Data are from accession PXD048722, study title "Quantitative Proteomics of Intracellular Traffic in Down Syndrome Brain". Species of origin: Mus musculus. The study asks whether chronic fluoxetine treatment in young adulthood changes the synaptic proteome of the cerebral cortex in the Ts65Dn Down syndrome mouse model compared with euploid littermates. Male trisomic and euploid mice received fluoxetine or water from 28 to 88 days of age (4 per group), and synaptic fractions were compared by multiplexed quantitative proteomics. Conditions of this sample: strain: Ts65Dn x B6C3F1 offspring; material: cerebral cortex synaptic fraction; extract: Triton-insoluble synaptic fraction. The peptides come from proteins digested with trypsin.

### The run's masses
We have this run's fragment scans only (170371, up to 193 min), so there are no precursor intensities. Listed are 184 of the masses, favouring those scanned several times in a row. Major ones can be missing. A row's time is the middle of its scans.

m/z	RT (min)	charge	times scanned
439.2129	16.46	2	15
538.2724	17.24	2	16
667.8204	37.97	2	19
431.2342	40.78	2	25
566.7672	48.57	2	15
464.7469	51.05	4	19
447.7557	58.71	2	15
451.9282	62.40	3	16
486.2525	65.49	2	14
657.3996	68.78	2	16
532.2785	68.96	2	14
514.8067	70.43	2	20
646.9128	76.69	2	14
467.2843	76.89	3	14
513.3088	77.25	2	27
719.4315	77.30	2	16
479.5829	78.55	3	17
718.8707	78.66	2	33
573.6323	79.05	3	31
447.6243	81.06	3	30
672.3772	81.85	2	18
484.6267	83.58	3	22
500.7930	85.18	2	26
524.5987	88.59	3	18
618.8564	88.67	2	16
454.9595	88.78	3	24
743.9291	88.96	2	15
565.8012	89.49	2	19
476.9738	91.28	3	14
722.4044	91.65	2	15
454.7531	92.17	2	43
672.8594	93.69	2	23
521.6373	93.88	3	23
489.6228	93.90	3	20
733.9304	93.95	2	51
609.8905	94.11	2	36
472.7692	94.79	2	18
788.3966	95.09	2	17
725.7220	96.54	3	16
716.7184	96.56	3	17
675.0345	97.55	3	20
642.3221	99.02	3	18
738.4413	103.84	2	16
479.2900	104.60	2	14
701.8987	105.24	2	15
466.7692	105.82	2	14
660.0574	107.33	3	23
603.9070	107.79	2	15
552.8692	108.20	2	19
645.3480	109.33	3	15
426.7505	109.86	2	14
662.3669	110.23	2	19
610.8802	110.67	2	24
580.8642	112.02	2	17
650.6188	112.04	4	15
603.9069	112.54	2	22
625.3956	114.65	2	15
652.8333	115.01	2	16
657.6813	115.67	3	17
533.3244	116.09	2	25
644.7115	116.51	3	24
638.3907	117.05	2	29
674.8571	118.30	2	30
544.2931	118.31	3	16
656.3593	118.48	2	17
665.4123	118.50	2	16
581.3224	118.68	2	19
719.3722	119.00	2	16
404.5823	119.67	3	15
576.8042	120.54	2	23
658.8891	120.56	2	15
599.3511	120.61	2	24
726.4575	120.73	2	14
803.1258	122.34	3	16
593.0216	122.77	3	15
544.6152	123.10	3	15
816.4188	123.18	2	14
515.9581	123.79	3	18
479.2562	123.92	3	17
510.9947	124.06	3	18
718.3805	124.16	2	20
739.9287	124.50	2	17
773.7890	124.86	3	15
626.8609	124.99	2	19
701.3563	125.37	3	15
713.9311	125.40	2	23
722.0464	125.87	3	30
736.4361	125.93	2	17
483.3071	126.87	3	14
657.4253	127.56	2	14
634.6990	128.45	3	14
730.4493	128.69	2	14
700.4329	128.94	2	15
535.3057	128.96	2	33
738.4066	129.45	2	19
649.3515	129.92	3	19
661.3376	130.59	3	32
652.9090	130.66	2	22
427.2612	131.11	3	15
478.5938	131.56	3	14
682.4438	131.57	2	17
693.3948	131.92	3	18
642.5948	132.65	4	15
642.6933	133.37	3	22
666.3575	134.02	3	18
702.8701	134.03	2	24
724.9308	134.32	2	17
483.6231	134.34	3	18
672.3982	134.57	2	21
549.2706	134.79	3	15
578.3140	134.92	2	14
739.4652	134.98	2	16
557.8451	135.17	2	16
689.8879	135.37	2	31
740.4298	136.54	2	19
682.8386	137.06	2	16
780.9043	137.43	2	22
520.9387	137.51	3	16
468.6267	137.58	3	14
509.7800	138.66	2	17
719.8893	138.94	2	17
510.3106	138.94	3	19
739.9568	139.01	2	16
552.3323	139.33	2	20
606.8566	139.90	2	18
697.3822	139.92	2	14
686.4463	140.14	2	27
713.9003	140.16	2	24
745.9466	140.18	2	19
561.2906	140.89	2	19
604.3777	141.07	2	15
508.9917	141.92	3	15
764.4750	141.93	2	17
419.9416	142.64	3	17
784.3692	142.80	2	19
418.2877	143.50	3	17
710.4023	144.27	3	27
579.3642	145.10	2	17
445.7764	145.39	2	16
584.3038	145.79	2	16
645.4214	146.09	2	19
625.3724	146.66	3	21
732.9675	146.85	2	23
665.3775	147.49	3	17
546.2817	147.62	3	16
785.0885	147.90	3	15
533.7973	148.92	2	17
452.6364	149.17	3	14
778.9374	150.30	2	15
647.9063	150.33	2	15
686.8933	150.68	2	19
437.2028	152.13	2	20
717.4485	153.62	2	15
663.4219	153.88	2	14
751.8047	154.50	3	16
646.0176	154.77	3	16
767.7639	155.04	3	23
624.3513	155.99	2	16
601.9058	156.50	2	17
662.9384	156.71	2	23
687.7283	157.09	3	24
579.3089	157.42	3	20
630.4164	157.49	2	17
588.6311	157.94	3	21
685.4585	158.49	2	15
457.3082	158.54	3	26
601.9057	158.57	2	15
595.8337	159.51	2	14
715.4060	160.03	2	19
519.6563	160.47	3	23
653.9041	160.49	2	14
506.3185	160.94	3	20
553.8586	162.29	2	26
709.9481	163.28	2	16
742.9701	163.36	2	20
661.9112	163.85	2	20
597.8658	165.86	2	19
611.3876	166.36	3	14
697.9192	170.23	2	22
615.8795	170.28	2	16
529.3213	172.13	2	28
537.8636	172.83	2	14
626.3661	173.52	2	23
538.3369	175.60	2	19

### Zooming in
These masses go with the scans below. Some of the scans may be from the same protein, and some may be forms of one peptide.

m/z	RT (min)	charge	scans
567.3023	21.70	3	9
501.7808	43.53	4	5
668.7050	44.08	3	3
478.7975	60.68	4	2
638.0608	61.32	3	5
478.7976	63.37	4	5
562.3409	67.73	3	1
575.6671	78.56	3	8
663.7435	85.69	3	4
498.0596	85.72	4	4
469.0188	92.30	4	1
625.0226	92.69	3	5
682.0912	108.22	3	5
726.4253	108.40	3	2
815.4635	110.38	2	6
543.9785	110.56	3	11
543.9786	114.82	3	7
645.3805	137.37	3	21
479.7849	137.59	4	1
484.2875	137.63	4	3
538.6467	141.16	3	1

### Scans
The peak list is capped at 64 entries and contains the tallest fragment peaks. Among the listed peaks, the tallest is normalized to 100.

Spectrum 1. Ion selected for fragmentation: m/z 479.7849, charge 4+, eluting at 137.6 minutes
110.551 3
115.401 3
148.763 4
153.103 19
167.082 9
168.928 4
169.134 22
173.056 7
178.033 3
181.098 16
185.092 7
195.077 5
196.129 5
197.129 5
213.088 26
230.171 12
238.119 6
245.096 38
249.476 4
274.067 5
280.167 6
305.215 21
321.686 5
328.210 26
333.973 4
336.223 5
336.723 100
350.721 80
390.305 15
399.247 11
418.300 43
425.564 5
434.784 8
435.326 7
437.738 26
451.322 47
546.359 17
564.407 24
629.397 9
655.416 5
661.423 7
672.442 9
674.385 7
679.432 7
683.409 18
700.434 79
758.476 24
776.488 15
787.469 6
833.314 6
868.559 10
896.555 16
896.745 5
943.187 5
Fragment ions: 451.322 = y1 +K(+304.21) | 564.407 = y2 +L | 679.432 = y3 +D | 776.488 = y4 +P | 418.300 = b1 +(+304.21)-L | 546.359 = b2 +Q | 629.397 = b3 +T(-18.01) | 700.434 = b4 +A | 896.555 = b6 +PV | 661.423 = y3-H2O | 758.476 = y4-H2O | 683.409 = b4-NH3 | 390.305 = a1 | 672.442 = a4 | 868.559 = a6 | 305.215 = whole tag
Top candidate: (+304.21)-LQT(-18.01)APVPM(+15.99)PDLK(+304.21) (0.90)
Source protein: Microtubule-associated protein tau (Mapt, P10637)

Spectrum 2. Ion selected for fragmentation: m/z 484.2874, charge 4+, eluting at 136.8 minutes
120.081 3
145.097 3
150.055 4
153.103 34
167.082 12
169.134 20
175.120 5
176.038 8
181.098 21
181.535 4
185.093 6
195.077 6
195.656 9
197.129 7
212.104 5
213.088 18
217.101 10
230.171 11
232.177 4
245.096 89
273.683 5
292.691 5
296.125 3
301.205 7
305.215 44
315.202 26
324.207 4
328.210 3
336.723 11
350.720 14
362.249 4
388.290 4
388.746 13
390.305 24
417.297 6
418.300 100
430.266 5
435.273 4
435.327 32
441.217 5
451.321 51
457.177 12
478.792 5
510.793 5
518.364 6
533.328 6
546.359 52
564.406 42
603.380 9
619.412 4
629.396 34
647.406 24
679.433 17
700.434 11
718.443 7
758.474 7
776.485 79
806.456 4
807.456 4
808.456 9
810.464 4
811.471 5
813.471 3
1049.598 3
Compared with scan 1, the neutral mass is about 18.01 Da heavier. Recurring here: that scan's b1, b2, y1, y2, y3 and y4. Moved by the same mass: scan 1's b3 to 647.406, b4 to 718.443.
Fragment ions: 451.321 = y1 +K(+304.21) | 564.406 = y2 +L | 679.433 = y3 +D | 776.485 = y4 +P | 388.746 = y4^2 | 510.793 = y6^2 +PM(+15.99) | 418.300 = b1 +(+304.21)-L | 546.359 = b2 +Q | 647.406 = b3 +T | 718.443 = b4 +A | 758.474 = y4-H2O | 478.792 = y6-CH4SO^2 | 629.396 = b3-H2O | 700.434 = b4-H2O | 390.305 = a1 | 518.364 = a2 | 619.412 = a3 | 169.134 = int PV-CO | 185.093 = int PD-CO | 197.129 = int PV | 213.088 = int PD | 217.101 = int PM(+15.99)-CO | 245.096 = int PM(+15.99) | 441.217 = int PVPM(+15.99) | 457.177 = int PM(+15.99)PD | 305.215 = whole tag
Top candidate: (+304.21)-LQTAPVPM(+15.99)PDLK(+304.21) (0.99)
Source protein: Microtubule-associated protein tau (Mapt, P10637)

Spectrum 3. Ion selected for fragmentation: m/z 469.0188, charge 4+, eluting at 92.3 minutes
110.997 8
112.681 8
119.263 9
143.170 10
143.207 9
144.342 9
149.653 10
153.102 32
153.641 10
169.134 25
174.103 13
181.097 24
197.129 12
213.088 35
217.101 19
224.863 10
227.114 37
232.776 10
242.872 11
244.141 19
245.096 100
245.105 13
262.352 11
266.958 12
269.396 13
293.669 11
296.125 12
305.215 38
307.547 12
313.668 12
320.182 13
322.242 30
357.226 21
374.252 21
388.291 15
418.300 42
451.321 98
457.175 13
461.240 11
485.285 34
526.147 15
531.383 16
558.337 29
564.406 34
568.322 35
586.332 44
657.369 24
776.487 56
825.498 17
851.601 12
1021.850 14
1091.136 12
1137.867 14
Compared with scan 2, the neutral mass is about 61.07 Da lighter. The peaks in common include scan 2's y1, y2 and y4. Moved by the same mass: scan 2's b1 to 357.226 (b3 here), b2 to 485.285 (b4 here), b3 to 586.332 (b5 here), b4 to 657.369 (b6 here).
Fragment ions: 451.321 = y1 +K(+304.21) | 564.406 = y2 +L | 776.487 = y4 +PD | 244.141 = b2 +SR | 357.226 = b3 +L | 485.285 = b4 +Q | 586.332 = b5 +T | 293.669 = b5^2 | 657.369 = b6 +A | 227.114 = b2-NH3 | 568.322 = b5-H2O | 320.182 = b6-H2O^2 | 558.337 = a5 | 457.175 = int PM(+15.99)PD | 305.215 = whole tag
Top candidate: SRLQTAPVPM(+15.99)PDLK(+304.21) (0.98)
Source protein: Microtubule-associated protein tau (Mapt, P10637)

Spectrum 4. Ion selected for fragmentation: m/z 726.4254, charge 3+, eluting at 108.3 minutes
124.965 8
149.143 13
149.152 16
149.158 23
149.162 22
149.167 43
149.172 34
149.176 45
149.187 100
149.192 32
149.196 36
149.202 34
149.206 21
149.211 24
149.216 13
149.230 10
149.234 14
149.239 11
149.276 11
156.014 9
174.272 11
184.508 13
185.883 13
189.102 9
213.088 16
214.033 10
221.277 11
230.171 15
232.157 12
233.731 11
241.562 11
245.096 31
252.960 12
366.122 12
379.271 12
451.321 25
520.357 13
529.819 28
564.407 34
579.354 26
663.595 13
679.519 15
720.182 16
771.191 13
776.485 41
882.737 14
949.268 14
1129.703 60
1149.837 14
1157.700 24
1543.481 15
Against scan 3, this peptide measures about 304.21 Da heavier. Recurring here: that scan's y1, y2 and y4.
Fragment ions: 451.321 = y1 +K(+304.21) | 564.407 = y2 +L | 776.485 = y4 +PD | 529.819 = b7^2 | 1157.700 = b8 +V | 579.354 = b8^2 | 520.357 = a2 | 1129.703 = a8
Top candidate: (+304.21)-SRLQTAPVPM(+15.99)PDLK(+304.21) (0.90)
Source protein: Microtubule-associated protein tau (Mapt, P10637)

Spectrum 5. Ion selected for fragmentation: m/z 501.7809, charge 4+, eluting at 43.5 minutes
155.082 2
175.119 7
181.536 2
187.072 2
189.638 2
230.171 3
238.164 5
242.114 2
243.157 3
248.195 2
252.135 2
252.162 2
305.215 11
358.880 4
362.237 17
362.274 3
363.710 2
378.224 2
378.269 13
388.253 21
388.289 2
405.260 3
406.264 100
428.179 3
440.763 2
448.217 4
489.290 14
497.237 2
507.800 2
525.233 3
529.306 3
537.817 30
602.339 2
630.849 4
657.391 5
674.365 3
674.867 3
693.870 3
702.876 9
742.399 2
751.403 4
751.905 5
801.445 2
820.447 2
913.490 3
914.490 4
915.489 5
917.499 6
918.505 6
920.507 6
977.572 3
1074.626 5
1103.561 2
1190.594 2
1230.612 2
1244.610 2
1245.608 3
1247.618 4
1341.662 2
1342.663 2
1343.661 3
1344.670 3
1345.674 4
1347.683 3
Fragment ions: 175.119 = y1 +R | 448.217 = y4 +SGE | 440.763 = y5^2 +K(+304.21) | 977.572 = y6 +P | 489.290 = y6^2 | 1074.626 = y7 +P | 537.817 = y7^2 | 358.880 = y7^3 | 602.339 = y8^2 +E | 630.849 = y9^2 +G | 674.365 = y10^2 +S | 702.876 = y11^2 +G | 751.403 = y12^2 +P | 406.264 = b1 +(+304.21)-T | 657.391 = b4 +PPG | 801.445 = b6 +SG | 529.306 = y7-NH3^2 | 693.870 = y11-H2O^2 | 742.399 = y12-H2O^2 | 378.269 = a1 | 155.082 = int PG | 187.072 = int GE | 242.114 = int PGS | 252.135 = int PPG | 428.179 = int PGSGE | 525.233 = int PPGSGE | 305.215 = whole tag | 674.867 = y10^2+i | 751.905 = y12^2+i
Top candidate: (+304.21)-TPPGSGEPPK(+304.21)SGER (0.99)
Source protein: Microtubule-associated protein tau (Mapt, P10637)

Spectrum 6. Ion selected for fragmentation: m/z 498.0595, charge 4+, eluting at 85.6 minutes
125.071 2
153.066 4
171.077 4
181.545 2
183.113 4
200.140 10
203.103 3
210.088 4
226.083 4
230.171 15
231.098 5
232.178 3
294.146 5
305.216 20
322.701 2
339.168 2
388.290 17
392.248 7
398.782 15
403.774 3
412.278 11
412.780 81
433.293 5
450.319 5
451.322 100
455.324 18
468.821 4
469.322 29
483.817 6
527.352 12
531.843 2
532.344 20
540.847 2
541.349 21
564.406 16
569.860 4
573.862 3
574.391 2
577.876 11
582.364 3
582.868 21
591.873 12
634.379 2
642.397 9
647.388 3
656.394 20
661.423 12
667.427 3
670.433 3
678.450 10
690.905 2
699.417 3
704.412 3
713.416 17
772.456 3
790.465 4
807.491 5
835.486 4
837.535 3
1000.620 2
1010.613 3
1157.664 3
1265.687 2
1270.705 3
Fragment ions: 451.322 = y1 +K(+304.21) | 564.406 = y2 +L | 678.450 = y3 +N | 807.491 = y4 +E | 392.248 = b1 +(+304.21)-S | 412.780 = b2^2 +K(+304.21) | 469.322 = b3^2 +I | 541.349 = b5^2 +GS | 591.873 = b6^2 +T | 656.394 = b7^2 +E | 713.416 = b8^2 +N | 661.423 = y3-NH3 | 790.465 = y4-NH3 | 403.774 = b2-H2O^2 | 532.344 = b5-H2O^2 | 582.868 = b6-H2O^2 | 647.388 = b7-H2O^2 | 704.412 = b8-H2O^2 | 203.103 = int TE-CO | 231.098 = int TE | 305.216 = whole tag
Top candidate: (+304.21)-SK(+304.21)IGSTENLK(+304.21) (0.99)
Source protein: Microtubule-associated protein tau (Mapt, P10637)

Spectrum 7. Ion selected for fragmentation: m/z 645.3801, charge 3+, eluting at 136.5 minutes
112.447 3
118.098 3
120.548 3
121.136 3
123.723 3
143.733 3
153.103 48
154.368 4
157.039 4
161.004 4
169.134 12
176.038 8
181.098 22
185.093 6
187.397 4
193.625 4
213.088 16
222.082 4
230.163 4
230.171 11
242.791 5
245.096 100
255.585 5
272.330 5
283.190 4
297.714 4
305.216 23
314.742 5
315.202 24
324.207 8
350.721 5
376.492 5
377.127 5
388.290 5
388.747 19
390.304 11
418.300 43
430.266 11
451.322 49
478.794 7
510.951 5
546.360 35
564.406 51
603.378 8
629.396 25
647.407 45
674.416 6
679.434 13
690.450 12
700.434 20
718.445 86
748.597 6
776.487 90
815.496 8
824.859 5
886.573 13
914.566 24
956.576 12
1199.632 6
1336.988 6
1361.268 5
The same neutral mass as scan 2, at another charge and at about the same time. The peaks in common include scan 2's b2, b3, b4, y1, y2, y3, y4 and y4^2.
Fragment ions: 451.322 = y1 +K(+304.21) | 564.406 = y2 +L | 679.434 = y3 +D | 776.487 = y4 +P | 388.747 = y4^2 | 418.300 = b1 +(+304.21)-L | 546.360 = b2 +Q | 647.407 = b3 +T | 718.445 = b4 +A | 815.496 = b5 +P | 914.566 = b6 +V | 956.576 = y6-CH4SO | 629.396 = b3-H2O | 700.434 = b4-H2O | 390.304 = a1 | 690.450 = a4 | 886.573 = a6 | 185.093 = int PD-CO | 213.088 = int PD | 245.096 = int PM(+15.99) | 305.216 = whole tag
Top candidate: (+304.21)-LQTAPVPM(+15.99)PDLK(+304.21) (0.99)
Source protein: Microtubule-associated protein tau (Mapt, P10637)

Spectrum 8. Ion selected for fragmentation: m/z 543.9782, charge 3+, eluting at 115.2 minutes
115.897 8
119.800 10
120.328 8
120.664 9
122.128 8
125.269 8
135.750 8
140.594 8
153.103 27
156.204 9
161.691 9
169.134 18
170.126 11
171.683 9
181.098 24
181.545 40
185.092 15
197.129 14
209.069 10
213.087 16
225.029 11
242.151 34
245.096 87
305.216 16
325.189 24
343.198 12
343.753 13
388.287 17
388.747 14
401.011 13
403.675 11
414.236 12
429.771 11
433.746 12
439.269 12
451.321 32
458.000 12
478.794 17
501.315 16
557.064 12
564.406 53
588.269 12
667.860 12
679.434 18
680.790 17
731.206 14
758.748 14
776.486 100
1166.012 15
Compared with scan 7, this peptide measures about 304.21 Da lighter. Recurring here: that scan's y1, y2, y3, y4 and y4^2. Moved by the same mass: that scan's b2 to 242.151, b3 to 343.198, b4 to 414.236.
Fragment ions: 451.321 = y1 +K(+304.21) | 564.406 = y2 +L | 679.434 = y3 +D | 776.486 = y4 +P | 388.747 = y4^2 | 242.151 = b2 +LQ | 343.198 = b3 +T | 414.236 = b4 +A | 325.189 = b3-H2O | 305.216 = whole tag
Top candidate: LQTAPVPM(+15.99)PDLK(+304.21) (0.98)
Source protein: Microtubule-associated protein tau (Mapt, P10637)

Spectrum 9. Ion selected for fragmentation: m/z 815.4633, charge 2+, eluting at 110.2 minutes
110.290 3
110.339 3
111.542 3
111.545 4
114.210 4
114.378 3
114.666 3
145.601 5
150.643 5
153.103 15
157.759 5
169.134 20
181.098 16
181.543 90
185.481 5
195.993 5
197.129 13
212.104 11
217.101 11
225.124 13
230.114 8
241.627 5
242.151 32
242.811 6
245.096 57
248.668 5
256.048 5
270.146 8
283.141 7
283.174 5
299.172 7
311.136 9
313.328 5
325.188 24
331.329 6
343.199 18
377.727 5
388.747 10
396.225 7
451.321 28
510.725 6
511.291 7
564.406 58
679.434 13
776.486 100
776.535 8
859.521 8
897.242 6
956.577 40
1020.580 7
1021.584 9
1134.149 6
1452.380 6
Same neutral mass as scan 8, in a different charge state, but 5 min earlier. Recurring here: that scan's b2, b3, y1, y2, y3 and y4.
Fragment ions: 451.321 = y1 +K(+304.21) | 564.406 = y2 +L | 679.434 = y3 +D | 776.486 = y4 +P | 1020.580 = y6 +PM(+15.99) | 242.151 = b2 +LQ | 343.199 = b3 +T | 511.291 = b5 +AP | 859.521 = y5-CH4SO | 956.577 = y6-CH4SO | 225.124 = b2-NH3 | 325.188 = b3-H2O | 396.225 = b4-H2O | 169.134 = int PV-CO | 197.129 = int PV | 212.104 = int QT-H2O | 217.101 = int PM(+15.99)-CO | 230.114 = int QT | 245.096 = int PM(+15.99) | 270.146 = int TAP | 1021.584 = y6+i
Top candidate: LQTAPVPM(+15.99)PDLK(+304.21) (0.98)
Source protein: Microtubule-associated protein tau (Mapt, P10637)

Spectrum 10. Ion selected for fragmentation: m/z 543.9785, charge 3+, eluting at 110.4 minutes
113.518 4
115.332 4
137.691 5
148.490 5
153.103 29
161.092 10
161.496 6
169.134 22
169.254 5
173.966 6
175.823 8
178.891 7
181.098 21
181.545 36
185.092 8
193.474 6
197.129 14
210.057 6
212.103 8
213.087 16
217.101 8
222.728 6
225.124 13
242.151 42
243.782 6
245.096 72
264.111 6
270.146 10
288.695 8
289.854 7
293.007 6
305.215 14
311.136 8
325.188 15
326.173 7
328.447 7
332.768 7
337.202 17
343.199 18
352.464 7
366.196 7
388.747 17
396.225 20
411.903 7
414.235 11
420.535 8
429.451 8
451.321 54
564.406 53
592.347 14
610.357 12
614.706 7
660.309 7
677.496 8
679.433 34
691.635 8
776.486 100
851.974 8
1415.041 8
Same precursor as scan 8, but 5 min earlier. Recurring here: scan 8's b2, b3, b4, y1, y2, y3, y4 and y4^2.
Fragment ions: 451.321 = y1 +K(+304.21) | 564.406 = y2 +L | 679.433 = y3 +D | 776.486 = y4 +P | 388.747 = y4^2 | 242.151 = b2 +LQ | 343.199 = b3 +T | 414.235 = b4 +A | 610.357 = b6 +PV | 225.124 = b2-NH3 | 325.188 = b3-H2O | 326.173 = b3-NH3 | 396.225 = b4-H2O | 592.347 = b6-H2O | 169.134 = int PV-CO | 185.092 = int PD-CO | 197.129 = int PV | 213.087 = int PD | 217.101 = int PM(+15.99)-CO | 245.096 = int PM(+15.99) | 270.146 = int TAP | 305.215 = whole tag
Top candidate: LQTAPVPM(+15.99)PDLK(+304.21) (0.98)
Source protein: Microtubule-associated protein tau (Mapt, P10637)

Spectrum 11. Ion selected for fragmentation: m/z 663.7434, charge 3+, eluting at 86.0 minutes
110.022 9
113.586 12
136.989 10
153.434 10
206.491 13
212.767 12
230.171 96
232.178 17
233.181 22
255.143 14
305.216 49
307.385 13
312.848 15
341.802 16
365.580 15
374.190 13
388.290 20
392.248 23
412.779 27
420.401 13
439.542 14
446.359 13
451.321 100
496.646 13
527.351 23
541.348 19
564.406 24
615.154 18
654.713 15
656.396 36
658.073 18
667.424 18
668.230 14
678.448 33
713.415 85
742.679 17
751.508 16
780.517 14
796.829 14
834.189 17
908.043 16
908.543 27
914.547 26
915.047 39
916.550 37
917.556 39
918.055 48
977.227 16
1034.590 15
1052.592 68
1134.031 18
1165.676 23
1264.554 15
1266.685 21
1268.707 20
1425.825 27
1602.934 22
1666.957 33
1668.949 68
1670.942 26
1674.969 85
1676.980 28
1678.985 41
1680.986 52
The same neutral mass as scan 6, at another charge and at about the same time. Recurring here: that scan's b1, b2^2, b5^2, b7^2, b8^2, y1, y2 and y3.
Fragment ions: 451.321 = y1 +K(+304.21) | 564.406 = y2 +L | 678.448 = y3 +N | 908.543 = y5 +TE | 1052.592 = y7 +GS | 1165.676 = y8 +I | 392.248 = b1 +(+304.21)-S | 412.779 = b2^2 +K(+304.21) | 541.348 = b5^2 +IGS | 656.396 = b7^2 +TE | 1425.825 = b8 +N | 713.415 = b8^2 | 1034.590 = y7-H2O | 658.073 = precursor-NH3^3 | 305.216 = whole tag
Top candidate: (+304.21)-SK(+304.21)IGSTENLK(+304.21) (0.99)
Source protein: Microtubule-associated protein tau (Mapt, P10637)

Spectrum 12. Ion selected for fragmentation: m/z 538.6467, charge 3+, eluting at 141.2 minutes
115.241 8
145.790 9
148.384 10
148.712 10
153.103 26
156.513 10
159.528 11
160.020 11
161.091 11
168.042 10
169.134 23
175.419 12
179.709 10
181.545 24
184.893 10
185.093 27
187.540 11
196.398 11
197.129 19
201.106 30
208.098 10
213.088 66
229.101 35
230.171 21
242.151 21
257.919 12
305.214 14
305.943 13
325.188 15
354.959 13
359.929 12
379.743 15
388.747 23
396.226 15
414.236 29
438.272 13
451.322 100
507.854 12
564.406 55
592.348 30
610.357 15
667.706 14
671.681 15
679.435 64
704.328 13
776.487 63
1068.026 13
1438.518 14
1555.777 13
Against scan 9, the neutral mass is about 15.99 Da lighter. The peaks in common include that scan's b2, y1, y2, y3 and y4.
Fragment ions: 451.322 = y1 +K(+304.21) | 564.406 = y2 +L | 679.435 = y3 +D | 776.487 = y4 +P | 388.747 = y4^2 | 242.151 = b2 +LQ | 414.236 = b4 +TA | 610.357 = b6 +PV | 379.743 = y4-H2O^2 | 325.188 = b3-H2O | 396.226 = b4-H2O | 592.348 = b6-H2O | 169.134 = int PV-CO | 185.093 = int PD-CO | 197.129 = int PV | 201.106 = int PM-CO | 213.088 = int PD | 229.101 = int PM | 305.214 = whole tag
Top candidate: LQTAPVPMPDLK(+304.21) (0.99)
Source protein: Microtubule-associated protein tau (Mapt, P10637)

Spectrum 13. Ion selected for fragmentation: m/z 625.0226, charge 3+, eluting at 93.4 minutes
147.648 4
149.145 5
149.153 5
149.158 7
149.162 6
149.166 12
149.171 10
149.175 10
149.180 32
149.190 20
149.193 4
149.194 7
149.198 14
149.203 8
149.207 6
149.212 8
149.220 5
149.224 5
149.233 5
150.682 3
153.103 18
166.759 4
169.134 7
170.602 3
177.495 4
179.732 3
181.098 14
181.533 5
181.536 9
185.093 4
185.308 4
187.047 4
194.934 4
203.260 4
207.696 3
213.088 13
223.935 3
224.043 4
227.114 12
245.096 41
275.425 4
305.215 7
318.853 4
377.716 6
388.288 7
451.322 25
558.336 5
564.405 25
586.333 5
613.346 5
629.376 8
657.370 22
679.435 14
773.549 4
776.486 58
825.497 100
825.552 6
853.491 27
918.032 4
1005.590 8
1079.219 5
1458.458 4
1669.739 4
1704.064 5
The same neutral mass as scan 3, at another charge. The peaks in common include scan 3's b5, b6, y1, y2 and y4.
Fragment ions: 451.322 = y1 +K(+304.21) | 564.405 = y2 +L | 679.435 = y3 +D | 776.486 = y4 +P | 586.333 = b5 | 657.370 = b6 +A | 377.716 = b7^2 +P | 853.491 = b8 +V | 227.114 = b2-NH3 | 170.602 = b3-NH3^2 | 558.336 = a5 | 629.376 = a6 | 825.497 = a8 | 305.215 = whole tag
Top candidate: SRLQTAPVPM(+15.99)PDLK(+304.21) (0.98)
Source protein: Microtubule-associated protein tau (Mapt, P10637)

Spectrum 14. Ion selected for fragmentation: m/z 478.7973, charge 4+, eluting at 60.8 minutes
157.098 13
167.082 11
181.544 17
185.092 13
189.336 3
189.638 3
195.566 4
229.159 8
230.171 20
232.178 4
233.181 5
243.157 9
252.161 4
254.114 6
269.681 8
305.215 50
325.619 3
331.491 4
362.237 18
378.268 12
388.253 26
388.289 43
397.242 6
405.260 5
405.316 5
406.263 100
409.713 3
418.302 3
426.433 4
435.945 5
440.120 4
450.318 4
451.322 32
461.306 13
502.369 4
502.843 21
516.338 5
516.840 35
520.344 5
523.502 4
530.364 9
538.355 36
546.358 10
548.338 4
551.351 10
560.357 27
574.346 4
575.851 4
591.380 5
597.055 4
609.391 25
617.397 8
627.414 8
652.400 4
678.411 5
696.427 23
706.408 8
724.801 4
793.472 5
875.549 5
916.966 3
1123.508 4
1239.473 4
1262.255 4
Fragment ions: 451.322 = y1 +K(+304.21) | 538.355 = y2 +S | 269.681 = y2^2 | 609.391 = y3 +A | 696.427 = y4 +S | 793.472 = y5 +P | 397.242 = y5^2 | 406.263 = b1 +(+304.21)-T | 516.840 = b4^2 +PPK(+304.21) | 560.357 = b5^2 +S | 652.400 = b7^2 +PS | 520.344 = y2-H2O | 591.380 = y3-H2O | 678.411 = y4-H2O | 551.351 = b5-H2O^2 | 378.268 = a1 | 157.098 = int SP-CO | 167.082 = int SP-H2O | 185.092 = int SP | 502.369 = int PK(+304.21)-CO | 530.364 = int PK(+304.21) | 617.397 = int PK(+304.21)S | 627.414 = int PPK(+304.21) | 305.215 = whole tag
Top candidate: (+304.21)-TPPK(+304.21)SPSASK(+304.21) (0.99)
Source protein: Microtubule-associated protein tau (Mapt, P10637)

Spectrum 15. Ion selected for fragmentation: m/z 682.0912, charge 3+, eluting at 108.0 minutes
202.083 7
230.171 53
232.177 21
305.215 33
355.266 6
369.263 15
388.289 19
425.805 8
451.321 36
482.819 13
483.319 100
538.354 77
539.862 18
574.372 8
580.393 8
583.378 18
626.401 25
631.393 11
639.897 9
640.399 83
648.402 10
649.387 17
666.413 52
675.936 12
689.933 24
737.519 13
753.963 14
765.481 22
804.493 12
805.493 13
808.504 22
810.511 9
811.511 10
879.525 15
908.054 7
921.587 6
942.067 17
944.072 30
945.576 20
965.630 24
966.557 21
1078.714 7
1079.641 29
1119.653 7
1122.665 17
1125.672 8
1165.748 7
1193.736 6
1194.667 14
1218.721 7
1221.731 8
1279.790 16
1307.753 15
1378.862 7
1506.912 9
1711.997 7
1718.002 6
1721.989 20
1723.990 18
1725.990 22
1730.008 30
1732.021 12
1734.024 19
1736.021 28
Fragment ions: 451.321 = y1 +K(+304.21) | 538.354 = y2 +S | 666.413 = y3 +Q | 765.481 = y4 +V | 879.525 = y5 +N | 966.557 = y6 +S | 1079.641 = y7 +L | 1194.667 = y8 +D | 1307.753 = y9 +L | 737.519 = b1 +(+304.21)-K(+304.21) | 369.263 = b1^2 | 425.805 = b2^2 +L | 965.630 = b3 +D | 483.319 = b3^2 | 1078.714 = b4 +L | 539.862 = b4^2 | 1165.748 = b5 +S | 583.378 = b5^2 | 1279.790 = b6 +N | 640.399 = b6^2 | 1378.862 = b7 +V | 689.933 = b7^2 | 1506.912 = b8 +Q | 753.963 = b8^2 | 648.402 = y3-H2O | 649.387 = y3-NH3 | 574.372 = b5-H2O^2 | 631.393 = b6-H2O^2 | 202.083 = int SN | 305.215 = whole tag
Top candidate: (+304.21)-K(+304.21)LDLSNVQSK(+304.21) (0.99)
Source protein: Microtubule-associated protein tau (Mapt, P10637)

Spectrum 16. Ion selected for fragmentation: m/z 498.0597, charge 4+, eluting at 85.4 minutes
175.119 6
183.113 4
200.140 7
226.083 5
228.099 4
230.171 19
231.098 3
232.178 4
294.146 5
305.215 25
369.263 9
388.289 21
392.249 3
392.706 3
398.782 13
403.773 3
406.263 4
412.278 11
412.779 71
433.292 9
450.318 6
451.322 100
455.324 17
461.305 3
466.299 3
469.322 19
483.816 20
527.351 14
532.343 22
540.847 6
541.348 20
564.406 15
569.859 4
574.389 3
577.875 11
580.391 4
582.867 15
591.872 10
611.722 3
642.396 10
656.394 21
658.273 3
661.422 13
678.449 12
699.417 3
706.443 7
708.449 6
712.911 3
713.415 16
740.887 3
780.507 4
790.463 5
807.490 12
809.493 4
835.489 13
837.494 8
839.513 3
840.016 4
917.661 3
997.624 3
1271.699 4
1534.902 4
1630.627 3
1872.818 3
The same precursor as scan 6 and at about the same time. Shared peaks include scan 6's b5^2, b6^2, b7^2, b8^2, y1, y2, y3 and y4.
Fragment ions: 451.322 = y1 +K(+304.21) | 564.406 = y2 +L | 678.449 = y3 +N | 807.490 = y4 +E | 392.249 = b1 +(+304.21)-S | 412.779 = b2^2 +K(+304.21) | 469.322 = b3^2 +I | 541.348 = b5^2 +GS | 591.872 = b6^2 +T | 656.394 = b7^2 +E | 713.415 = b8^2 +N | 661.422 = y3-NH3 | 790.463 = y4-NH3 | 403.773 = b2-H2O^2 | 532.343 = b5-H2O^2 | 582.867 = b6-H2O^2 | 231.098 = int TE | 305.215 = whole tag
Top candidate: (+304.21)-SK(+304.21)IGSTENLK(+304.21) (0.99)
Source protein: Microtubule-associated protein tau (Mapt, P10637)

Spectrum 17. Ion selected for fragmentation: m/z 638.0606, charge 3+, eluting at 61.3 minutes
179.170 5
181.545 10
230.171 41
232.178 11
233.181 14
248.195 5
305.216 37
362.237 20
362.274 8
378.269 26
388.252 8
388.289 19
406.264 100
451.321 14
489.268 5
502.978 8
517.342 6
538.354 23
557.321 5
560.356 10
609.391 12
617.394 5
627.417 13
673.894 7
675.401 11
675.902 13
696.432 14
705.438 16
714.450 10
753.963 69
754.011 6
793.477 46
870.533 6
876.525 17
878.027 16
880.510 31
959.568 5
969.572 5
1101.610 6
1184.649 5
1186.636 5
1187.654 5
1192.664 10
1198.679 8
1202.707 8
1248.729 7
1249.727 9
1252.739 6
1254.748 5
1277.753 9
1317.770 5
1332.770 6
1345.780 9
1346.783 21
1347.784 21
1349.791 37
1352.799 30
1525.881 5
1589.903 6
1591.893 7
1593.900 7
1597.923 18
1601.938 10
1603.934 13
Same neutral mass as scan 14, at another charge. Recurring here: scan 14's b1, b5^2, y1, y2, y3 and y5.
Fragment ions: 451.321 = y1 +K(+304.21) | 538.354 = y2 +S | 609.391 = y3 +A | 793.477 = y5 +PS | 880.510 = y6 +S | 705.438 = y8^2 +PK(+304.21) | 753.963 = y9^2 +P | 502.978 = y9^3 | 406.264 = b1 +(+304.21)-T | 560.356 = b5^2 | 378.269 = a1 | 617.394 = int PK(+304.21)S | 627.417 = int PPK(+304.21) | 714.450 = int PPK(+304.21)S | 305.216 = whole tag
Top candidate: (+304.21)-TPPK(+304.21)SPSASK(+304.21) (0.99)
Source protein: Microtubule-associated protein tau (Mapt, P10637)

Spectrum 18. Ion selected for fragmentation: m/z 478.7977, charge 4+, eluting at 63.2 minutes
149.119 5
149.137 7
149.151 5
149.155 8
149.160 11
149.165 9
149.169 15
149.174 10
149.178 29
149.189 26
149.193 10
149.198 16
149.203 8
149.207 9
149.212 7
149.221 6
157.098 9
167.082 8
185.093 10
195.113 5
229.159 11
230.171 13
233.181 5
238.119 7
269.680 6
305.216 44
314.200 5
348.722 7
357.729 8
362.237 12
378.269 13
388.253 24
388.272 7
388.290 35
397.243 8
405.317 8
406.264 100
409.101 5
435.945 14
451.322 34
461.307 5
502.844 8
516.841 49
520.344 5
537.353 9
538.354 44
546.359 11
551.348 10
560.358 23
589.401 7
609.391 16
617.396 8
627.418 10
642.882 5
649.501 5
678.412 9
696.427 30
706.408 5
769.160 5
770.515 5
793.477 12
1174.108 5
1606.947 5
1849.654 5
The same precursor as scan 14, but 2 min later. Recurring here: scan 14's b5^2, y1, y2, y2^2, y3, y4, y5 and y5^2.
Fragment ions: 451.322 = y1 +K(+304.21) | 538.354 = y2 +S | 269.680 = y2^2 | 609.391 = y3 +A | 696.427 = y4 +S | 793.477 = y5 +P | 397.243 = y5^2 | 406.264 = b1 +(+304.21)-T | 516.841 = b4^2 +PPK(+304.21) | 560.358 = b5^2 +S | 520.344 = y2-H2O | 678.412 = y4-H2O | 551.348 = b5-H2O^2 | 378.269 = a1 | 157.098 = int SP-CO | 167.082 = int SP-H2O | 185.093 = int SP | 195.113 = int PP | 617.396 = int PK(+304.21)S | 627.418 = int PPK(+304.21) | 305.216 = whole tag
Top candidate: (+304.21)-TPPK(+304.21)SPSASK(+304.21) (0.99)
Source protein: Microtubule-associated protein tau (Mapt, P10637)

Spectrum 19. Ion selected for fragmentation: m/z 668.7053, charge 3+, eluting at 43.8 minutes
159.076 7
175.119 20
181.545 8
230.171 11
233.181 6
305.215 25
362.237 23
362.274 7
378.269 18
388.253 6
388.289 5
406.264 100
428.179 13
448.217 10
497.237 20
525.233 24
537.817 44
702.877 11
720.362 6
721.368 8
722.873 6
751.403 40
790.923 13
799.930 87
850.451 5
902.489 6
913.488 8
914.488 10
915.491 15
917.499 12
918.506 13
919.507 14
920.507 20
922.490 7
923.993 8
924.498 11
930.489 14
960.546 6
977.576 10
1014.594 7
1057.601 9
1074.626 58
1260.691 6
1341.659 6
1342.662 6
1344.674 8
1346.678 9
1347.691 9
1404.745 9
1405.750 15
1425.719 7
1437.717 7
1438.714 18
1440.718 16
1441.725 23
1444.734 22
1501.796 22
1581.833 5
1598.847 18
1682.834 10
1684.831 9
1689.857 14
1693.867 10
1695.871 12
Same neutral mass as scan 5, at another charge and at about the same time. The peaks in common include scan 5's b1, y1, y4, y6, y7, y7^2, y11^2 and y12^2.
Fragment ions: 175.119 = y1 +R | 448.217 = y4 +SGE | 977.576 = y6 +PK(+304.21) | 1074.626 = y7 +P | 537.817 = y7^2 | 1260.691 = y9 +GE | 1404.745 = y11 +GS | 702.877 = y11^2 | 1501.796 = y12 +P | 751.403 = y12^2 | 1598.847 = y13 +P | 799.930 = y13^2 | 406.264 = b1 +(+304.21)-T | 930.489 = b7 | 960.546 = y6-NH3 | 1057.601 = y7-NH3 | 1581.833 = y13-NH3 | 790.923 = y13-H2O^2 | 378.269 = a1 | 902.489 = a7 | 428.179 = int PGSGE | 525.233 = int PPGSGE | 305.215 = whole tag | 1405.750 = y11+i
Top candidate: (+304.21)-TPPGSGEPPK(+304.21)SGER (0.99)
Source protein: Microtubule-associated protein tau (Mapt, P10637)

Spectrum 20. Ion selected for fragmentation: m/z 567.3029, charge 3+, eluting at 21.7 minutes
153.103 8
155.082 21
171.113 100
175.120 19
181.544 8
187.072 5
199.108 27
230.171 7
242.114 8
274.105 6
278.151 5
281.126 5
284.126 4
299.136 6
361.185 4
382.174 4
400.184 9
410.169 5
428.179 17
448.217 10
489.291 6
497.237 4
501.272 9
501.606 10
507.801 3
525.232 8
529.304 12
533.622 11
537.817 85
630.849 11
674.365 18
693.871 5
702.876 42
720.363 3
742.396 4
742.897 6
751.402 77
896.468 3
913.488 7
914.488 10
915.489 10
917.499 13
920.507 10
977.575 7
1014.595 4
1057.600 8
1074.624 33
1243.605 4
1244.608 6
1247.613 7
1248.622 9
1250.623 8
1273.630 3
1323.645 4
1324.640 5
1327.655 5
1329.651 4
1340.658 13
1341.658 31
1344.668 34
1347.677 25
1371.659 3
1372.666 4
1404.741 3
Relative to scan 19, this peptide measures about 304.21 Da lighter. The peaks in common include scan 19's y1, y4, y6, y7, y7^2, y11, y11^2 and y12^2.
Fragment ions: 175.120 = y1 +R | 361.185 = y3 +GE | 448.217 = y4 +S | 977.575 = y6 +PK(+304.21) | 489.291 = y6^2 | 1074.624 = y7 +P | 537.817 = y7^2 | 630.849 = y9^2 +GE | 674.365 = y10^2 +S | 1404.741 = y11 +G | 702.876 = y11^2 | 751.402 = y12^2 +P | 501.272 = y12^3 | 533.622 = y13^3 +P | 199.108 = b2 +TP | 497.237 = b6 | 1057.600 = y7-NH3 | 529.304 = y7-NH3^2 | 693.871 = y11-H2O^2 | 742.396 = y12-H2O^2 | 278.151 = b3-H2O | 171.113 = a2 | 155.082 = int PG | 187.072 = int GE | 242.114 = int PGS | 274.105 = int SGE | 284.126 = int GEP | 299.136 = int PGSG | 428.179 = int PGSGE | 525.232 = int PPGSGE | 501.606 = y12^3+i | 742.897 = y12-H2O^2+i
Top candidate: TPPGSGEPPK(+304.21)SGER (0.99)
Source protein: Microtubule-associated protein tau (Mapt, P10637)

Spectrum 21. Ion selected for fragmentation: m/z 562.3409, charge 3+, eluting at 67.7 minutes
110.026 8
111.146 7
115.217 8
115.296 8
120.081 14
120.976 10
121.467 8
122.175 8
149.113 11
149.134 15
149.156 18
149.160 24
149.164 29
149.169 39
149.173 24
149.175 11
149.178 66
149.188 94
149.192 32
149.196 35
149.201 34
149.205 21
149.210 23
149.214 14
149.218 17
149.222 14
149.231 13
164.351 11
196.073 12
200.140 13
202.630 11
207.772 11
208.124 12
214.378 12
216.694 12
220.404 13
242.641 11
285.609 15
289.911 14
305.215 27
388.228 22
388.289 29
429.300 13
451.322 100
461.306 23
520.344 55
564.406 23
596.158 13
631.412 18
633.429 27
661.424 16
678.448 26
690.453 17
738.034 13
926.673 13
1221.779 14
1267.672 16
Against scan 11, this peptide measures about 304.21 Da lighter. Shared peaks include scan 11's y1, y2 and y3.
Fragment ions: 451.322 = y1 +K(+304.21) | 564.406 = y2 +L | 678.448 = y3 +N | 520.344 = b2 +SK(+304.21) | 633.429 = b3 +I | 690.453 = b4 +G | 661.424 = y3-NH3 | 305.215 = whole tag
Top candidate: SK(+304.21)IGSTENLK(+304.21) (0.99)
Source protein: Microtubule-associated protein tau (Mapt, P10637)

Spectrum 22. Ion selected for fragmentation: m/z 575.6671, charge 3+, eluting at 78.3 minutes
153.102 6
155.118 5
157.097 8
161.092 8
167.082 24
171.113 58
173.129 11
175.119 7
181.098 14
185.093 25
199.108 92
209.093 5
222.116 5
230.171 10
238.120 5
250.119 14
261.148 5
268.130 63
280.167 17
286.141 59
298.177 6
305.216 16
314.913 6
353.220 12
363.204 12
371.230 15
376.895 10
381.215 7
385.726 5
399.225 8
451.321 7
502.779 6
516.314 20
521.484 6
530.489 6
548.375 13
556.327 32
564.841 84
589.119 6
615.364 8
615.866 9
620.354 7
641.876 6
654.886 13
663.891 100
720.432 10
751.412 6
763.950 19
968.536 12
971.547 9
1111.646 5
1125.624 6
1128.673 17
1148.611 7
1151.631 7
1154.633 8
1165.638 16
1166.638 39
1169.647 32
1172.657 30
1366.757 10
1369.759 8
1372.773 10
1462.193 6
Fragment ions: 451.321 = y1 +K(+304.21) | 548.375 = y2 +P | 516.314 = y6^2 | 1128.673 = y7 +P | 564.841 = y7^2 | 615.364 = y8^2 +T | 663.891 = y9^2 +P | 720.432 = y10^2 +L | 763.950 = y11^2 +S | 199.108 = b2 +TP | 286.141 = b3 +S | 399.225 = b4 +L | 1111.646 = y7-NH3 | 556.327 = y7-NH3^2 | 654.886 = y9-H2O^2 | 181.098 = b2-H2O | 268.130 = b3-H2O | 381.215 = b4-H2O | 171.113 = a2 | 371.230 = a4 | 157.097 = int PS-CO | 167.082 = int PS-H2O | 185.093 = int PS | 280.167 = int PSL-H2O | 298.177 = int PSL | 305.216 = whole tag | 615.866 = y8^2+i
Top candidate: TPSLPTPPTREPK(+304.21) (0.99)
Source protein: Microtubule-associated protein tau (Mapt, P10637)

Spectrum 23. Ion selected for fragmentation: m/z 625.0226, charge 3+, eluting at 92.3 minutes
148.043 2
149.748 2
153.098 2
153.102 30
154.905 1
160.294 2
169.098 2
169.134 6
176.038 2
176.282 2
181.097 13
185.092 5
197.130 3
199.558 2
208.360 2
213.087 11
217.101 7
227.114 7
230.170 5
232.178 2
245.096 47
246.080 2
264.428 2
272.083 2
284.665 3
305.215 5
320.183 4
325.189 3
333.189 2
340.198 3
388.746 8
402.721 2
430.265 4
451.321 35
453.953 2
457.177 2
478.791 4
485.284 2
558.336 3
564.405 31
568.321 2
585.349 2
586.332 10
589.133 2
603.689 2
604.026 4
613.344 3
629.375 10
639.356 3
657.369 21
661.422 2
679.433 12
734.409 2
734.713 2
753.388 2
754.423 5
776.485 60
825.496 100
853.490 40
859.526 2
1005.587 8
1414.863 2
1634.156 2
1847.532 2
The same precursor as scan 13. Recurring here: that scan's b5, b6, b8, y1, y2, y3 and y4.
Fragment ions: 451.321 = y1 +K(+304.21) | 564.405 = y2 +L | 679.433 = y3 +D | 776.485 = y4 +P | 388.746 = y4^2 | 485.284 = b4 | 586.332 = b5 +T | 657.369 = b6 +A | 754.423 = b7 +P | 853.490 = b8 +V | 661.422 = y3-H2O | 859.526 = y5-CH4SO | 227.114 = b2-NH3 | 340.198 = b3-NH3 | 568.321 = b5-H2O | 284.665 = b5-H2O^2 | 639.356 = b6-H2O | 320.183 = b6-H2O^2 | 558.336 = a5 | 629.375 = a6 | 825.496 = a8 | 603.689 = precursor-CH4SO^3 | 169.098 = int AP | 169.134 = int PV-CO | 185.092 = int PD-CO | 197.130 = int PV | 213.087 = int PD | 217.101 = int PM(+15.99)-CO | 245.096 = int PM(+15.99) | 457.177 = int PM(+15.99)PD | 305.215 = whole tag | 604.026 = precursor-CH4SO^3+i
Top candidate: SRLQTAPVPM(+15.99)PDLK(+304.21) (0.98)
Source protein: Microtubule-associated protein tau (Mapt, P10637)

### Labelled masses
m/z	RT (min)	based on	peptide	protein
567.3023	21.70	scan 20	TPPGSGEPPK(+304.21)SGER	Mapt
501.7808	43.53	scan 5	(+304.21)-TPPGSGEPPK(+304.21)SGER	Mapt
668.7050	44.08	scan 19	(+304.21)-TPPGSGEPPK(+304.21)SGER	Mapt
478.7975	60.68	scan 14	(+304.21)-TPPK(+304.21)SPSASK(+304.21)	Mapt
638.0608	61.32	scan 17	(+304.21)-TPPK(+304.21)SPSASK(+304.21)	Mapt
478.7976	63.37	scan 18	(+304.21)-TPPK(+304.21)SPSASK(+304.21)	Mapt
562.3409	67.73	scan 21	SK(+304.21)IGSTENLK(+304.21)	Mapt
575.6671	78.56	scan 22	TPSLPTPPTREPK(+304.21)	Mapt
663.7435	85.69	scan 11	(+304.21)-SK(+304.21)IGSTENLK(+304.21)	Mapt
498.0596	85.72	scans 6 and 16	(+304.21)-SK(+304.21)IGSTENLK(+304.21)	Mapt
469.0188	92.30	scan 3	SRLQTAPVPM(+15.99)PDLK(+304.21)	Mapt
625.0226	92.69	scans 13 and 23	SRLQTAPVPM(+15.99)PDLK(+304.21)	Mapt
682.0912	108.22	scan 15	(+304.21)-K(+304.21)LDLSNVQSK(+304.21)	Mapt
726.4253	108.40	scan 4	(+304.21)-SRLQTAPVPM(+15.99)PDLK(+304.21)	Mapt
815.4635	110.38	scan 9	LQTAPVPM(+15.99)PDLK(+304.21)	Mapt
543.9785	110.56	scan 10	LQTAPVPM(+15.99)PDLK(+304.21)	Mapt
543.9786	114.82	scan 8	LQTAPVPM(+15.99)PDLK(+304.21)	Mapt
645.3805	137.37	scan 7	(+304.21)-LQTAPVPM(+15.99)PDLK(+304.21)	Mapt
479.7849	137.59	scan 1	(+304.21)-LQT(-18.01)APVPM(+15.99)PDLK(+304.21)	Mapt
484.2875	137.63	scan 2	(+304.21)-LQTAPVPM(+15.99)PDLK(+304.21)	Mapt
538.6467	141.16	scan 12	LQTAPVPMPDLK(+304.21)	Mapt

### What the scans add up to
- Scans 1, 2, 3, 4, 5, 6, 7, 8, 9, 10, 11, 12, 13, 14, 15, 16, 17, 18, 19, 20, 21, 22 and 23: 7 peptides of Microtubule-associated protein tau (Mapt, P10637). These scans cover residues 473-486, 504-516, 523-546, 550-559 and 573-582 of its 733 residues.